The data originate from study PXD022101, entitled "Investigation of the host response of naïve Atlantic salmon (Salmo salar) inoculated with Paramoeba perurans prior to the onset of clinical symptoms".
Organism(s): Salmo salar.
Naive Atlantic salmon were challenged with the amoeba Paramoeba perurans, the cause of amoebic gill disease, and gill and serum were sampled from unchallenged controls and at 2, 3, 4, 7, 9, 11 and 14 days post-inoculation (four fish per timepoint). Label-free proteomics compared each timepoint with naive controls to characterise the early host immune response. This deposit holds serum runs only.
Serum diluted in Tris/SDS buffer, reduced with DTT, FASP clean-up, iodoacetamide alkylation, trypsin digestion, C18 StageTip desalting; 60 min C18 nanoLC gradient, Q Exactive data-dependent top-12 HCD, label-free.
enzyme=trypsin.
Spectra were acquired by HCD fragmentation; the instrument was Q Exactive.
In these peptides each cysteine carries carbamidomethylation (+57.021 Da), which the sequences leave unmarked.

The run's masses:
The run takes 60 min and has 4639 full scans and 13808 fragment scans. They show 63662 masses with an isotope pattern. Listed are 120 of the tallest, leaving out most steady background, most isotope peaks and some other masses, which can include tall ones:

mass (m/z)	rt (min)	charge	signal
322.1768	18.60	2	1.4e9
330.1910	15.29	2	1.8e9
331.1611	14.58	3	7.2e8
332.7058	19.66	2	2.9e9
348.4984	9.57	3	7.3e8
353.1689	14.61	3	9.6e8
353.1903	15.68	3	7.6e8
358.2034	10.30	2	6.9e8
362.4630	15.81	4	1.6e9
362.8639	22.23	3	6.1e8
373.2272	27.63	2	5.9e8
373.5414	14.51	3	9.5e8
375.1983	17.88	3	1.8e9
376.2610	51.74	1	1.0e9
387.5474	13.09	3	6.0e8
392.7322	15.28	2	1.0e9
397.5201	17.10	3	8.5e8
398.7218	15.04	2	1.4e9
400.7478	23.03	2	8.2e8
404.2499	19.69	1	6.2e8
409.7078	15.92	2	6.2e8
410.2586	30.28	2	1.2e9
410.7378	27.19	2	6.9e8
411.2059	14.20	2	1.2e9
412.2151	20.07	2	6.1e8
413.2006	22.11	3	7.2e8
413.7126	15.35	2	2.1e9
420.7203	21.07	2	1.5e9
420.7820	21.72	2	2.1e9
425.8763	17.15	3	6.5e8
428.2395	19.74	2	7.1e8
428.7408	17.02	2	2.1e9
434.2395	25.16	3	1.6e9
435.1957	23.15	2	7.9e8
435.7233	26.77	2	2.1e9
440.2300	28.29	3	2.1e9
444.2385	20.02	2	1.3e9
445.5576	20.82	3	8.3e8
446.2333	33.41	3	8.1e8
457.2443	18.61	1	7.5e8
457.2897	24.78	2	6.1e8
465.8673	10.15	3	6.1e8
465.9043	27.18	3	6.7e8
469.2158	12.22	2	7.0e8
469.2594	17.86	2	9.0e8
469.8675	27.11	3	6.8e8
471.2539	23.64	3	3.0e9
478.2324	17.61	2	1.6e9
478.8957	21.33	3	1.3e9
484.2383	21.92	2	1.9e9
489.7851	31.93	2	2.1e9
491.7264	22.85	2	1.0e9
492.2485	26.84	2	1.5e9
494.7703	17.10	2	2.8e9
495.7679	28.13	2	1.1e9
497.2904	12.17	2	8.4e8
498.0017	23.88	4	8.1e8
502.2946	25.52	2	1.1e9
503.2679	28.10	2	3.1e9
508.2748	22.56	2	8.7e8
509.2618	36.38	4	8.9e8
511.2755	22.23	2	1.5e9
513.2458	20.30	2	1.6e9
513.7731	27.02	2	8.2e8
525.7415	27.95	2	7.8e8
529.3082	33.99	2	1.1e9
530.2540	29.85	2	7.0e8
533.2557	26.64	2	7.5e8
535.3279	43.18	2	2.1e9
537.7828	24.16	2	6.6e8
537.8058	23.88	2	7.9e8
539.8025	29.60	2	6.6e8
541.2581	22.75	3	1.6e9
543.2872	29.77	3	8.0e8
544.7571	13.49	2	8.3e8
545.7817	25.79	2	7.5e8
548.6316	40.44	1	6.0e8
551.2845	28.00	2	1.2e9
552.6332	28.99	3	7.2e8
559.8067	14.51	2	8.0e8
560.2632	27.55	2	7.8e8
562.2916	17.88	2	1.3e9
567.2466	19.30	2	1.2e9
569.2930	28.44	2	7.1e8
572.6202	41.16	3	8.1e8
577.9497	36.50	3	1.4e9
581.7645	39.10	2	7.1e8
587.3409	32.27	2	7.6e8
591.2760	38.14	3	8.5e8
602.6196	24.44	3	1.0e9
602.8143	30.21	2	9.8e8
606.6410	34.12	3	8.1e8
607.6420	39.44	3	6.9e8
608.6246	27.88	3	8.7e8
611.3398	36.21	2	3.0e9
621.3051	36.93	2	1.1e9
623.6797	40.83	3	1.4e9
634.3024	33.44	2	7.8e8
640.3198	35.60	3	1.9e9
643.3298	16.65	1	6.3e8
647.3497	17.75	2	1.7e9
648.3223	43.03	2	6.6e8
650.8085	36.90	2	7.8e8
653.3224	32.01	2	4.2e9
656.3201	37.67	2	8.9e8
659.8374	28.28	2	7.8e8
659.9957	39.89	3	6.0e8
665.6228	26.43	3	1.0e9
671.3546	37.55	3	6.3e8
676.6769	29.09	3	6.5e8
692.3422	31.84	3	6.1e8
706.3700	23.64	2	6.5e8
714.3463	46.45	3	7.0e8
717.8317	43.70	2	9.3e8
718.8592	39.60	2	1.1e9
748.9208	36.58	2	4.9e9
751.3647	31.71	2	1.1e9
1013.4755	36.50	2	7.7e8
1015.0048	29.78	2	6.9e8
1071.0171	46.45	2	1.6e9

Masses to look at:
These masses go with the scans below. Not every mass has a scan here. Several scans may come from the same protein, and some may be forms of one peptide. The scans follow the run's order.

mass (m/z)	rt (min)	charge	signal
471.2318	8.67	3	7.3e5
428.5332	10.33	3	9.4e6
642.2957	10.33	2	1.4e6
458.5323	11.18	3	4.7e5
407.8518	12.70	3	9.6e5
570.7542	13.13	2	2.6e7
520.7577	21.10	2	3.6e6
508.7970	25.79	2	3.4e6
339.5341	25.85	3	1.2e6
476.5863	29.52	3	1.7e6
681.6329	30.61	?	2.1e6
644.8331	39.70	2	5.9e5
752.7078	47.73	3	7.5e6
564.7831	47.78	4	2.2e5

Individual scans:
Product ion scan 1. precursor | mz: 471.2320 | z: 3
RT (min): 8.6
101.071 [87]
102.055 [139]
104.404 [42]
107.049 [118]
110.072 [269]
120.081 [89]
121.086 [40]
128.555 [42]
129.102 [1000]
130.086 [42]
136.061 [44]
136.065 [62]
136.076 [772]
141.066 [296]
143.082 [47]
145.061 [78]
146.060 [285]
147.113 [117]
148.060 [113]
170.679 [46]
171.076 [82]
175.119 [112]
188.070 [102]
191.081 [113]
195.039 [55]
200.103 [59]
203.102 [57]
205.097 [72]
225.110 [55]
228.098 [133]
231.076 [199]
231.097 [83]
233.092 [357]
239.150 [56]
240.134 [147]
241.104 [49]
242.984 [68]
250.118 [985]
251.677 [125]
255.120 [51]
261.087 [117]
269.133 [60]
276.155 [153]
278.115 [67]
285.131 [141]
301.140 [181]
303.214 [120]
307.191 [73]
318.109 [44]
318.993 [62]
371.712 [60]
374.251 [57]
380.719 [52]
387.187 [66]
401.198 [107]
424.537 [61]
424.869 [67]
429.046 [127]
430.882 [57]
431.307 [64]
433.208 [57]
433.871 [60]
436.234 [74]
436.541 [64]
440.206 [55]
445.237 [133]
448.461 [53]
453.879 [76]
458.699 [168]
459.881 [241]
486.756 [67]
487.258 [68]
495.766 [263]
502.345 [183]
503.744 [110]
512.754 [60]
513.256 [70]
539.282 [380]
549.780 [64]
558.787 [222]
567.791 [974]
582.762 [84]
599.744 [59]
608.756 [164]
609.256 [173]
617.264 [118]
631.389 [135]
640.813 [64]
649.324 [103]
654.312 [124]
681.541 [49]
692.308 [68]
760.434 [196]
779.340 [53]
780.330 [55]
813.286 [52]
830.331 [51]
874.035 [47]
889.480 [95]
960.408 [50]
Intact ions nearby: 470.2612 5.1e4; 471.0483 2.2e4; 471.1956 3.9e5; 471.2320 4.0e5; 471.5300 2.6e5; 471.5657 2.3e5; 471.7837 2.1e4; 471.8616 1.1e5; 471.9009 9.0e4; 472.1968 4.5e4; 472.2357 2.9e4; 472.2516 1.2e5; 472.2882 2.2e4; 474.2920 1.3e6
Rank 1: NYGSTEEEAKRK (prob. 0.99)
Ion assignments:
- y1-H2O, 129.102
- a2, 250.118
- y10^2, 567.791
- imm Y, 136.076
- y9^2, 539.282
- y8^2, 495.766
- y10-H2O^2, 558.787
- y6, 760.434
- y4, 502.345
- imm E, 102.055
- y5, 631.389
- y7^2, 445.237
- y4^2, 251.677
- y2, 303.214
- b2-NH3, 261.087
- y1, 147.113
- y11^2, 649.324
- y7, 889.480
- internal TE, 231.097
- internal GS, 145.061
- y7-H2O^2, 436.234
- y5-H2O^2, 307.191
- y8-H2O^2 isotope, 487.258
- y8-H2O^2, 486.756
- b2, 278.115
- y11-NH3^2, 640.813
- y3, 431.307
- y6-H2O^2, 371.712
- internal TE-CO, 203.102
- y6^2, 380.719
- b3-NH3, 318.109
- y1-NH3, 130.086

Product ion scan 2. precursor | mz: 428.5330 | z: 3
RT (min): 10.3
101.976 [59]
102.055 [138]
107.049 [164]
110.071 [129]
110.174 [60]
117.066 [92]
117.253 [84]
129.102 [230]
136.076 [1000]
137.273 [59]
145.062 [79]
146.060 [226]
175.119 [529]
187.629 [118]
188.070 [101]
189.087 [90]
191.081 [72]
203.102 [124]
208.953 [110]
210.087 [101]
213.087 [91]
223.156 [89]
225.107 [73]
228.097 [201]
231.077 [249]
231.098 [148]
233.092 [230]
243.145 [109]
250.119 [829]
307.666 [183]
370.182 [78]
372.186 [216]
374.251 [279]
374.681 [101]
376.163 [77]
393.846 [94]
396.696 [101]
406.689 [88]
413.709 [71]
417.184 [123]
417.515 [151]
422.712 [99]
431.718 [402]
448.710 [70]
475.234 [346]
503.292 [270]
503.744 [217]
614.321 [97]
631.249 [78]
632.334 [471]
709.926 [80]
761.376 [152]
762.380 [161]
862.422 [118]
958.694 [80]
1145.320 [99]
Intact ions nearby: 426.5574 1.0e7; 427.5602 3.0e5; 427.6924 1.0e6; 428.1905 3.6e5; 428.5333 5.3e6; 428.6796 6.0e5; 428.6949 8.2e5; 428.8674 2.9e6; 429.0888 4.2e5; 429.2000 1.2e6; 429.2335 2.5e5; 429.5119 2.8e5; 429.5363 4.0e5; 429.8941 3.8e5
Relative to scan 1, the neutral mass is about 128.10 Da lighter. Shifted by that mass, divided by the ion's charge: that scan's y2 to 175.119 (y1 here), y4 to 374.251 (y3 here), y4^2 to 187.629 (y3^2 here), y5 to 503.292 (y4 here), y6 to 632.334 (y5 here).
Rank 1: NYGSTEEEAKR (prob. 0.99)
Ion assignments:
- imm Y, 136.076
- a2, 250.119
- y1, 175.119
- y5, 632.334
- y7^2, 431.718
- y8^2, 475.234
- y3, 374.251
- y4, 503.292
- y9^2, 503.744
- y6-H2O^2, 372.186
- y5-H2O^2, 307.666
- y6, 761.376
- internal TE, 231.098
- imm E, 102.055
- internal TE-CO, 203.102
- y7, 862.422
- y3^2, 187.629
- y4-H2O^2, 243.145
- y7-H2O^2, 422.712
- y5-H2O, 614.321
- internal GS-CO, 117.066
- internal TE-H2O, 213.087
- internal ST, 189.087
- internal GS, 145.062

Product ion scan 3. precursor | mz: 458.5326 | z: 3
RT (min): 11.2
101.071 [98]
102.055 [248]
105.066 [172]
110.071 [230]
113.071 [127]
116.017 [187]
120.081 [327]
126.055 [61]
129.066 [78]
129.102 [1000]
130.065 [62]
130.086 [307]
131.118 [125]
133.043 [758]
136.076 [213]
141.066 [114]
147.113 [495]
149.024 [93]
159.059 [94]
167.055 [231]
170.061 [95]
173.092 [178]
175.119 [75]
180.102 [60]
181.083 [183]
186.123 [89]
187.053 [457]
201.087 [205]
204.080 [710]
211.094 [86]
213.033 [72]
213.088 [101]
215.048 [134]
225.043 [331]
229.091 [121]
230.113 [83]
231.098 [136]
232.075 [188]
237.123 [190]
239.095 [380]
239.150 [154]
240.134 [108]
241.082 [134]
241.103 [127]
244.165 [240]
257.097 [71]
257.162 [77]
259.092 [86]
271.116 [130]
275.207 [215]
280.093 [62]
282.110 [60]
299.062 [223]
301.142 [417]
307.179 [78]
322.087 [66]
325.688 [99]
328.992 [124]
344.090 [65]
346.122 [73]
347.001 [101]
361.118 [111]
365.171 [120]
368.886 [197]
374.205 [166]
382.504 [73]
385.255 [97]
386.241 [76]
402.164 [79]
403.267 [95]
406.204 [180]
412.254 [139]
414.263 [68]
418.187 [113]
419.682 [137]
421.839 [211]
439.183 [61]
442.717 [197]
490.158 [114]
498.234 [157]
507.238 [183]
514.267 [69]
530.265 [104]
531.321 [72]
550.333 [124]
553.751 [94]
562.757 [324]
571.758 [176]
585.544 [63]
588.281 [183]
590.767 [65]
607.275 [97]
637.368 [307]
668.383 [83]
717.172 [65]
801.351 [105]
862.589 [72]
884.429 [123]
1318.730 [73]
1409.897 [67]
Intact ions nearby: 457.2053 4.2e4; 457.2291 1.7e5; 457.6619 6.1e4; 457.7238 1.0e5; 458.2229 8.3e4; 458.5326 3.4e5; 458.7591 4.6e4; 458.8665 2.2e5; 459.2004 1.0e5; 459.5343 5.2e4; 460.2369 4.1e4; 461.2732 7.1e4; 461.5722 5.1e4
Rank 1: CAEESCSFQKK (prob. 0.99)
Ion assignments:
- y1-H2O, 129.102
- a1, 133.043
- a2, 204.080
- y1, 147.113
- imm F, 120.081
- y9-H2O^2, 562.757
- y1-NH3, 130.086
- y5, 637.368
- imm E, 102.055
- y2, 275.207
- y7^2, 442.717
- b2, 232.075
- y8^2, 507.238
- y9^2, 571.758
- y8-H2O^2, 498.234
- y4, 550.333
- y7, 884.429
- b4, 490.158
- b3, 361.118
- imm Q, 101.071
- y3-H2O, 385.255
- y10^2, 607.275
- y3, 403.267
- y3-NH3, 386.241
- internal EES, 346.122

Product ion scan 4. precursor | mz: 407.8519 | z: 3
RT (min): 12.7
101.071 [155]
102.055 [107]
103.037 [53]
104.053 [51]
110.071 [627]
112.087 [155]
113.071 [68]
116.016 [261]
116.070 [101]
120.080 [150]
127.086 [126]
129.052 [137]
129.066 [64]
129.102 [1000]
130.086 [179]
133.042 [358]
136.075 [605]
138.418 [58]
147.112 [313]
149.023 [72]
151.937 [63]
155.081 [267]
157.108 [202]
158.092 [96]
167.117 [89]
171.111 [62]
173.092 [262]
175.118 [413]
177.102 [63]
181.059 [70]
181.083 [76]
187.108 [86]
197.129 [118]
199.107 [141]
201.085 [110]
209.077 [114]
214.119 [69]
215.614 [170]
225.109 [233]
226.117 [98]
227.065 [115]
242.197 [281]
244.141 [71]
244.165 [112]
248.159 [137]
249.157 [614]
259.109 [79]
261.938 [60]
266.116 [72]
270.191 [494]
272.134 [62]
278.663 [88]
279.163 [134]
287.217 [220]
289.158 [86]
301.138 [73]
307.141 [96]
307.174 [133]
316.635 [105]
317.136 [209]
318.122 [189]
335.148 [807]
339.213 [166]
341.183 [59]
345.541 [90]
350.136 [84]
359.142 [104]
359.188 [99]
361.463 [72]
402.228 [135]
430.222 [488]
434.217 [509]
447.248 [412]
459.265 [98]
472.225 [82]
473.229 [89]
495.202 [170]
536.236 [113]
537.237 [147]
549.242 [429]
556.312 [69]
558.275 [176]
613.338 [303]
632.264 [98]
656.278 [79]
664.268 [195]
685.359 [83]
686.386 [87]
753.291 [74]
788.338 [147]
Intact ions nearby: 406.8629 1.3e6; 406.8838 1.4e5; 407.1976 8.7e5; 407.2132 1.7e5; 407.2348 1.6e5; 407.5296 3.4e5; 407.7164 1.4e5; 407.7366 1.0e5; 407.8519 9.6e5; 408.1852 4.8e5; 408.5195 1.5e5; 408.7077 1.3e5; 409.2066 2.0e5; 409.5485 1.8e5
Rank 1: RLCQDDVCR (prob. 0.99)
Ion assignments:
- y2, 335.148
- y3, 434.217
- b2, 270.191
- b3, 430.222
- y4, 549.242
- y1, 175.118
- imm C(cam), 133.042
- a2, 242.197
- y2-H2O, 317.136
- y1-H2O, 157.108
- y5, 664.268
- y2-NH3, 318.122
- b4, 558.275
- b3^2, 215.614
- imm Q, 101.071
- imm R-NH3, 112.087
- b6, 788.338
- a3, 402.228
- b2-NH3^2, 127.086
- y1-NH3, 158.092
- b5-NH3, 656.278
- y4-H2O^2, 266.116

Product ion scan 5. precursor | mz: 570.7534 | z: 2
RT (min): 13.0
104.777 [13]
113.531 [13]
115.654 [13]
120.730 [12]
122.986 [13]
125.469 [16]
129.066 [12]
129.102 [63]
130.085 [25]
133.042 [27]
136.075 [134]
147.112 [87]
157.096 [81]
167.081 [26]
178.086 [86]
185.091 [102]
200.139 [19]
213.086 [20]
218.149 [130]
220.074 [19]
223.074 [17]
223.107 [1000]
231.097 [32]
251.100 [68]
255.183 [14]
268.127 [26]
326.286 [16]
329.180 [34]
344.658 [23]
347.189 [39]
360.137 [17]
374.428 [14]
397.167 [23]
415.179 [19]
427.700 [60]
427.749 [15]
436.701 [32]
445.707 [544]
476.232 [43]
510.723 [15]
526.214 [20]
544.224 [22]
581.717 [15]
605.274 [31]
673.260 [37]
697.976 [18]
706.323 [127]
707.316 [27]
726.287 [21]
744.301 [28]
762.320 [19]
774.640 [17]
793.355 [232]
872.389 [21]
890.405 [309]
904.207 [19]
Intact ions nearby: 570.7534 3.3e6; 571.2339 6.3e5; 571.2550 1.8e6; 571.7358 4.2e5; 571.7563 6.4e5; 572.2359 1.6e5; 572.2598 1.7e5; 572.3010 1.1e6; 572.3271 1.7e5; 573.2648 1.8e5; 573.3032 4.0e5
Rank 1: SYPSTEEEAK (prob. 0.99)
Ion assignments:
- a2, 223.107
- y8^2, 445.707
- y8, 890.405
- y7, 793.355
- imm Y, 136.075
- y2, 218.149
- y6, 706.323
- internal PS, 185.091
- y1, 147.112
- internal PS-CO, 157.096
- b2, 251.100
- y1-H2O, 129.102
- y4, 476.232
- y3, 347.189
- internal PSTEEE, 673.260
- y3-H2O, 329.180
- internal TE, 231.097
- y8-H2O^2, 436.701
- y5, 605.274
- internal PS-H2O, 167.081
- y1-NH3, 130.085
- y6-H2O^2, 344.658
- internal PSTEE, 544.224
- y8-H2O, 872.389
- internal TE-H2O, 213.086
- y2-H2O, 200.139
- internal PSTE, 415.179
- internal TEE, 360.137

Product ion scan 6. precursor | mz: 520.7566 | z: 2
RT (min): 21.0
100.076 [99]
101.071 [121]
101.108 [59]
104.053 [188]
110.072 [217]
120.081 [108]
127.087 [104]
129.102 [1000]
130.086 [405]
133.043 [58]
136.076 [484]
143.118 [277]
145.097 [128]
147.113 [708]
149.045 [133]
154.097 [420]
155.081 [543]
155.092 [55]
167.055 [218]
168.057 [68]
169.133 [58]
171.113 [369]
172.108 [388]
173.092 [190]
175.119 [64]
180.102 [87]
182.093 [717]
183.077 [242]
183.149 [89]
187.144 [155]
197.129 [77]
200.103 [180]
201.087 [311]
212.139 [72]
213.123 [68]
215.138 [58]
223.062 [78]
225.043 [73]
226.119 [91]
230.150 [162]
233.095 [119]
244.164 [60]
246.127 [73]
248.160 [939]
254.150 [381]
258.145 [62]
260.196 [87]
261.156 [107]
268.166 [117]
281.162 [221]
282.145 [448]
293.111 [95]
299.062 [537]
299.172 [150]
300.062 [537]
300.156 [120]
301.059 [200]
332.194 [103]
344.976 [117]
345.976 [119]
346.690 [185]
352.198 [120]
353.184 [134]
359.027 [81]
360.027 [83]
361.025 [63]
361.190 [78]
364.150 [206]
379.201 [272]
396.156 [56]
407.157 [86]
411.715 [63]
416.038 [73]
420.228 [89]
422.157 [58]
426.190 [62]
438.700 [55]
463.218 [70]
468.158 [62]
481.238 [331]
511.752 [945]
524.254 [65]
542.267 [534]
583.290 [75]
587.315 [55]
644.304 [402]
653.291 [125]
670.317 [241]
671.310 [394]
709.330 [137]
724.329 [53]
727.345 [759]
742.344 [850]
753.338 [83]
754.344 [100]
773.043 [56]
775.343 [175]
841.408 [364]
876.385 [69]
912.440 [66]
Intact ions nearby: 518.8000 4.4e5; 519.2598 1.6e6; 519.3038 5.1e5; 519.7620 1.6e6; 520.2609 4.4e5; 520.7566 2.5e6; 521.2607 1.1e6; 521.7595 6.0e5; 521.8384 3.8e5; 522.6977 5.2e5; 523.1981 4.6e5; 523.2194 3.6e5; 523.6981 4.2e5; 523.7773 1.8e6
Rank 1: QAVAEYMTK (prob. 0.99)
Ion assignments:
- y1-H2O, 129.102
- prec-H2O^2, 511.752
- y2, 248.160
- y6, 742.344
- b2-H2O, 182.093
- y1, 147.113
- y4, 542.267
- imm Y, 136.076
- b3-NH3, 282.145
- y1-NH3, 130.086
- b6-H2O, 644.304
- y5, 671.310
- a2, 172.108
- internal AV, 171.113
- y7, 841.408
- b5-H2O, 481.238
- internal AE, 201.087
- internal AV-CO, 143.118
- y3, 379.201
- b2-NH3, 183.077
- b3-H2O, 281.162
- internal AEY, 364.150
- internal AE-CO, 173.092
- imm M, 104.053
- b2, 200.103
- b7-H2O, 775.343
- y2-H2O, 230.150
- b3, 299.172
- b4-NH3, 353.184
- y5-H2O, 653.291
- a1, 101.071
- b4-H2O, 352.198
- internal VAE, 300.156
- internal MT, 233.095
- internal EY, 293.111
- y3-H2O, 361.190
- internal VAEY, 463.218
- b8-H2O, 876.385
- y8, 912.440
- y4-H2O, 524.254
- imm K, 101.108
- internal YMT, 396.156
- y6-H2O, 724.329

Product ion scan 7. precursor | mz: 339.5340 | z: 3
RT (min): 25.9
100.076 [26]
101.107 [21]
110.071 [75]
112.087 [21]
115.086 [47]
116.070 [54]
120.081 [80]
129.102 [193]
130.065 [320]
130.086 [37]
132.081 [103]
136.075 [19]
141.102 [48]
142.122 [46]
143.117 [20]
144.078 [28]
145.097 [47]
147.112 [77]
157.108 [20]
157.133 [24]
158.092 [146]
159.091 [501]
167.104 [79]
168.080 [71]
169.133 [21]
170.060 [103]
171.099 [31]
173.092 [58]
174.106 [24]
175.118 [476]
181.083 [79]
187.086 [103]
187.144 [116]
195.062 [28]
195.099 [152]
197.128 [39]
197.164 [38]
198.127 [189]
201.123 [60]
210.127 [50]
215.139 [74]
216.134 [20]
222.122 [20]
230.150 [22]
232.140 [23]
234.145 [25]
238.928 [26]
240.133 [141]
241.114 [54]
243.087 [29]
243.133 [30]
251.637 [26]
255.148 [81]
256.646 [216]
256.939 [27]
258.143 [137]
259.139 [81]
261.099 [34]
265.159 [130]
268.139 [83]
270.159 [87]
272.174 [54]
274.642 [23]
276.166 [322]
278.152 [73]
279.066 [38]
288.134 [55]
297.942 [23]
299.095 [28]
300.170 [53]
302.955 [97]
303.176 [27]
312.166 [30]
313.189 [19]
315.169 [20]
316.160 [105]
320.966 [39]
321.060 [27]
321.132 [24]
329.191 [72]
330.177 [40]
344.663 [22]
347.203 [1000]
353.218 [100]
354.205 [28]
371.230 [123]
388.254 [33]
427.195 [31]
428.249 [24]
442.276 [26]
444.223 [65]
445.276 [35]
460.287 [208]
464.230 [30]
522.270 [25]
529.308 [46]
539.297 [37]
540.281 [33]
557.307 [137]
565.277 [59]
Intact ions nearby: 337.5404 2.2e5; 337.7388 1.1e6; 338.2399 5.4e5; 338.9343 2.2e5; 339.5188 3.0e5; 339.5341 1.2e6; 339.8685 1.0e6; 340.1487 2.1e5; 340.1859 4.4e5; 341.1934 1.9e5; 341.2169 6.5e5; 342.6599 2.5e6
Rank 1: KEIWLATR (prob. 0.99)
Ion assignments:
- y3, 347.203
- imm W, 159.091
- y1, 175.118
- y2, 276.166
- y4, 460.287
- y1-NH3, 158.092
- b2-H2O, 240.133
- b2, 258.143
- b4, 557.307
- b3, 371.230
- b3-H2O, 353.218
- y2-NH3, 259.139
- internal EI-CO, 215.139
- y3-H2O, 329.191
- internal AT, 173.092
- internal IW-CO, 272.174
- internal IW, 300.170
- internal AT-CO, 145.097
- a4, 529.308
- y3-NH3, 330.177
- b4-H2O, 539.297
- b4-NH3, 540.281
- internal EI, 243.133
- b3-NH3, 354.205
- y4-H2O, 442.276
- y3^2, 174.106
- a2, 230.150
- a1, 101.107
- imm R-NH3, 112.087
- y1-H2O, 157.108
- y5-NH3^2, 315.169

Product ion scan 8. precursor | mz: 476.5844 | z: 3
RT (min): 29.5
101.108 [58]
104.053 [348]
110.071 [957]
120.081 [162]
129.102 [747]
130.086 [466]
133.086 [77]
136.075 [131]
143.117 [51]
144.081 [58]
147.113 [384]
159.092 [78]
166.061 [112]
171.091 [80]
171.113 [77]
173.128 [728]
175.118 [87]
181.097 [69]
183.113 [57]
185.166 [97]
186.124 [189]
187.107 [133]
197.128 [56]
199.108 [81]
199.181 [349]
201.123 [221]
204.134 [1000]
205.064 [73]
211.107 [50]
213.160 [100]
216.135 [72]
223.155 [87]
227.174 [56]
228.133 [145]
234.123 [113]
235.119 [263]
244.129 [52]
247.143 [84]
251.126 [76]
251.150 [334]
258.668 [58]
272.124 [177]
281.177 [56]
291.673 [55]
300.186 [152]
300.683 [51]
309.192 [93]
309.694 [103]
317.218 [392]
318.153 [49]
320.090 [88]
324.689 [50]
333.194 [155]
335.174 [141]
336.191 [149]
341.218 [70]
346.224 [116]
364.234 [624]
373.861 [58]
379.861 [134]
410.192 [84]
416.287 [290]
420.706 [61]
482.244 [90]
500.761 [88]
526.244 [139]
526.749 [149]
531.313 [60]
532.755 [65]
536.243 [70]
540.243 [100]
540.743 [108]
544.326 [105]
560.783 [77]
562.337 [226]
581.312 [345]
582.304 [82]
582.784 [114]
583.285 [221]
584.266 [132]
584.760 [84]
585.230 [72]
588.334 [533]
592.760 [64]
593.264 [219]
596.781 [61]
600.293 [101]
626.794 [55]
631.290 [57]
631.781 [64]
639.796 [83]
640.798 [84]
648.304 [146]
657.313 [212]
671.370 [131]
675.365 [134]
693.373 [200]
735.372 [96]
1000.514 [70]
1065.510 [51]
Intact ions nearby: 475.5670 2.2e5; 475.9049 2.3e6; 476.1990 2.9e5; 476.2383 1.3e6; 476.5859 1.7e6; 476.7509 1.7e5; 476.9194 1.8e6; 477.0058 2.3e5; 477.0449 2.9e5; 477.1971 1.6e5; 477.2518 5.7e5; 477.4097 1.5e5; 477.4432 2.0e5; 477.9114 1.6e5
Rank 1: LLHPTMM(+15.99)GDVLGK (prob. 0.99)
Ion assignments:
- y2, 204.134
- imm H, 110.071
- y1-H2O, 129.102
- b3, 364.234
- y6, 588.334
- y1-NH3, 130.086
- y3, 317.218
- y1, 147.113
- a2, 199.181
- imm M, 104.053
- internal LH, 251.150
- y4, 416.287
- internal HP, 235.119
- b5, 562.337
- b6, 693.373
- y2-H2O, 186.124
- internal GDV, 272.124
- b6-H2O, 675.365
- y2-NH3, 187.107
- y7-CH4SO, 671.370
- b3-H2O, 346.224
- b5-H2O, 544.326
- internal VL, 213.160
- internal VL-CO, 185.166
- y7, 735.372
- internal M(+15.99)GD, 320.090
- y10-CH4SO^2, 500.761
- internal LH-CO, 223.155
- internal PT, 199.108
- internal LG, 171.113
- internal M(+15.99)G, 205.064
- y10-CH4SO, 1000.514
- internal PT-H2O, 181.097
- y10^2, 532.755
- b7^2, 420.706
- y5, 531.313
- imm K, 101.108
- b2, 227.174
- internal LG-CO, 143.117

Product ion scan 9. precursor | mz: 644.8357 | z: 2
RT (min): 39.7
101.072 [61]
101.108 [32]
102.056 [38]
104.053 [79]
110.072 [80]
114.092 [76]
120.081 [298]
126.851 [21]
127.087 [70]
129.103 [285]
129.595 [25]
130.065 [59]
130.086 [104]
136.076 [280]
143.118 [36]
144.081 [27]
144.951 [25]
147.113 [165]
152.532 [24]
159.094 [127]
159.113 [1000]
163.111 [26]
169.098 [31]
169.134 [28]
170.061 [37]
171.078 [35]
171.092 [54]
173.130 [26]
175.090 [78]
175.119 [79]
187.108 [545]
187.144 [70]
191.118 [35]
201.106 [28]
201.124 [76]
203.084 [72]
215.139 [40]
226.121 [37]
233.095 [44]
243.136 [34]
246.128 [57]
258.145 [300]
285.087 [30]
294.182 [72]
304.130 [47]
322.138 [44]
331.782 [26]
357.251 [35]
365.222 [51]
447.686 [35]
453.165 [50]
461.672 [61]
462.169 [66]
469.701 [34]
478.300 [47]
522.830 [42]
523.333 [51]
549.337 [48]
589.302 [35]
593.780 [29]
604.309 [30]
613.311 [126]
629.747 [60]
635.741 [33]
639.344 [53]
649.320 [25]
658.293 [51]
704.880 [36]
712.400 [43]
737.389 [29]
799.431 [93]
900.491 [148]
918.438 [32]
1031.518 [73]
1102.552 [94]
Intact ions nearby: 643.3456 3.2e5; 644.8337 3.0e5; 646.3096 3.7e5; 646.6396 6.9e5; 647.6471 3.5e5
Rank 1: SVAMTSYALAFK (prob. 0.99)
Ion assignments:
- a2, 159.113
- b2, 187.108
- b3, 258.145
- imm F, 120.081
- y1-H2O, 129.103
- imm Y, 136.076
- y1, 147.113
- y8, 900.491
- y1-NH3, 130.086
- y10, 1102.552
- y7, 799.431
- imm M, 104.053
- internal AM-CO, 175.090
- y9, 1031.518
- y2, 294.182
- internal AM, 203.084
- y3, 365.222
- y5, 549.337
- internal AMT, 304.130
- y4, 478.300
- internal MT, 233.095
- internal SYA, 322.138
- y6, 712.400
- imm K, 101.108
- b2-H2O, 169.098

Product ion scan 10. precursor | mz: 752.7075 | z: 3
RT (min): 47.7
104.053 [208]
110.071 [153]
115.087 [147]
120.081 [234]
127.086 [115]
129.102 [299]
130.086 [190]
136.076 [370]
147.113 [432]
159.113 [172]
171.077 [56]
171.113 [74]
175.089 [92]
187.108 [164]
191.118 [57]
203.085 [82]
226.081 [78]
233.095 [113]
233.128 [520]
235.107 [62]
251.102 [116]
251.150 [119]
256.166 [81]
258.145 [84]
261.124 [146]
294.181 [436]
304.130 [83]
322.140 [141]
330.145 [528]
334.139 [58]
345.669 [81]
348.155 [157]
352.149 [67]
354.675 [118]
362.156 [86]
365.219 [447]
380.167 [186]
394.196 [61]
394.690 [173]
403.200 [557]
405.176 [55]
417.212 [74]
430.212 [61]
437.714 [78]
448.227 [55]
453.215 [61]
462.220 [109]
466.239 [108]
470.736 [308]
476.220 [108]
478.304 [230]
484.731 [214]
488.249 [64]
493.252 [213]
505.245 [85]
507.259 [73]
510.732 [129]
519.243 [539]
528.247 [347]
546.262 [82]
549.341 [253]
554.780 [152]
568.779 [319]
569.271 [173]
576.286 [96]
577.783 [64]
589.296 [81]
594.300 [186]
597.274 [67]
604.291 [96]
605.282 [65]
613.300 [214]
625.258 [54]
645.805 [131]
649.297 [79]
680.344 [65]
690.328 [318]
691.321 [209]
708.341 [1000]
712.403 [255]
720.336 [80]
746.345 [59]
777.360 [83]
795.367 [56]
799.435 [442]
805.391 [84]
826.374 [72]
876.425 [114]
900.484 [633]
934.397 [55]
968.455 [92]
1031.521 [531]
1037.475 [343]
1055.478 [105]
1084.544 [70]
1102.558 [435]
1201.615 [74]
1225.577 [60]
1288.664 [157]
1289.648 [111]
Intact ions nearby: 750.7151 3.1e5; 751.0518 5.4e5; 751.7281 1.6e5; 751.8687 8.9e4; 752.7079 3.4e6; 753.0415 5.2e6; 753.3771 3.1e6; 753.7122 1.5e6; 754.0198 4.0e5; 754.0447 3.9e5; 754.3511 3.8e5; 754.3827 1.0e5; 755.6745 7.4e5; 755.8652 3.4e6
Against scan 9, this peptide measures about 967.44 Da heavier. The peaks in common include that scan's y3, y4, y5, y6, y7, y8, y9 and y10.
Rank 1: NQHLTNPYSVAMTSYALAFK (prob. 0.99)
Ion assignments:
- b6, 708.341
- y8, 900.484
- b7^2, 403.200
- b9-H2O^2, 519.243
- y9, 1031.521
- internal PYS-H2O, 330.145
- internal PY-CO, 233.128
- y3, 365.219
- y7, 799.435
- y2, 294.181
- y10, 1102.558
- y1, 147.113
- imm Y, 136.076
- b9^2, 528.247
- b9-H2O, 1037.475
- b10-H2O^2, 568.779
- b6-H2O, 690.328
- y1-H2O, 129.102
- y6, 712.403
- y5, 549.341
- imm F, 120.081
- y4, 478.304
- b11^2, 613.300
- b8^2, 484.731
- b4, 493.252
- b6-NH3, 691.321
- imm M, 104.053
- y1-NH3, 130.086
- b3, 380.167
- b5, 594.300
- b10-NH3^2, 569.271
- b7-NH3^2, 394.690
- internal SV-CO, 159.113
- internal SV, 187.108
- internal PYS, 348.155
- y12, 1288.664
- imm H, 110.071
- internal PY, 261.124
- internal SYA, 322.140
- internal HL, 251.150
- b6^2, 354.675
- internal YS, 251.102
- internal MT, 233.095
- b4-NH3, 476.220
- internal HLTN, 466.239
- b9, 1055.478
- b5-H2O, 576.286
- b11-H2O^2, 604.291
- internal AM-CO, 175.089
- b8, 968.455
- b3-H2O, 362.156
- internal SVA, 258.145
- b7, 805.391
- internal AMT, 304.130
- internal AM, 203.085
- b6-H2O^2, 345.669
- internal ALA, 256.166
- b13-H2O^2, 720.336
- internal PYSVAM, 649.297
- b2-NH3, 226.081
- internal VA, 171.113
- y11, 1201.615
- y9-H2O^2, 507.259
- y10-H2O, 1084.544
- internal TSY, 352.149
- a6, 680.344
- b10^2, 577.783
- internal YA, 235.107
- b7-H2O^2, 394.196
- internal TSY-H2O, 334.139

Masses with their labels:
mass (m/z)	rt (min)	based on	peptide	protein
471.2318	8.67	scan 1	NYGSTEEEAKRK	salarin
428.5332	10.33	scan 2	NYGSTEEEAKR	salarin
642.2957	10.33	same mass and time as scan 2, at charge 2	NYGSTEEEAKR	salarin
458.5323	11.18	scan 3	CAEESCSFQKK	Complement C3 isoform X1 (A0A1S3L7F1)
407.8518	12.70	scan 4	RLCQDDVCR	Complement C3 isoform X1 (A0A1S3L7F1)
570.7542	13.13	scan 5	SYPSTEEEAK	salarin
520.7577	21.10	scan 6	QAVAEYMTK	Complement C3 isoform X1 (A0A1S3L7F1)
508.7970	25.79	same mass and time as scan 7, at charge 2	KEIWLATR	salarin
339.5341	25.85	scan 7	KEIWLATR	salarin
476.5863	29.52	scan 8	LLHPTMM(+15.99)GDVLGK	Complement C3 isoform X1 (A0A1S3L7F1)
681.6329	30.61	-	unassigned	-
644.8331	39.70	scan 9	SVAMTSYALAFK	Complement C3 isoform X1 (A0A1S3L7F1)
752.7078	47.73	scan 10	NQHLTNPYSVAMTSYALAFK	Complement C3 isoform X1 (A0A1S3L7F1)
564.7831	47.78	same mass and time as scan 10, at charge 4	NQHLTNPYSVAMTSYALAFK	Complement C3 isoform X1 (A0A1S3L7F1)

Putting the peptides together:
- Scans 1, 2, 5 and 7: 4 peptides of Cystein proteinase inhibitor protein salarin (salarin, Q70SU8). These scans cover residues 44-53, 134-141 and 207-218 of its 342 residues.
- Scans 3, 4, 6, 8, 9 and 10: 6 peptides of Complement C3 isoform X1 (LOC106564830, A0A1S3L7F1). These scans cover residues 1114-1126, 1171-1190, 1266-1274 and 1492-1511 of its 1652 residues.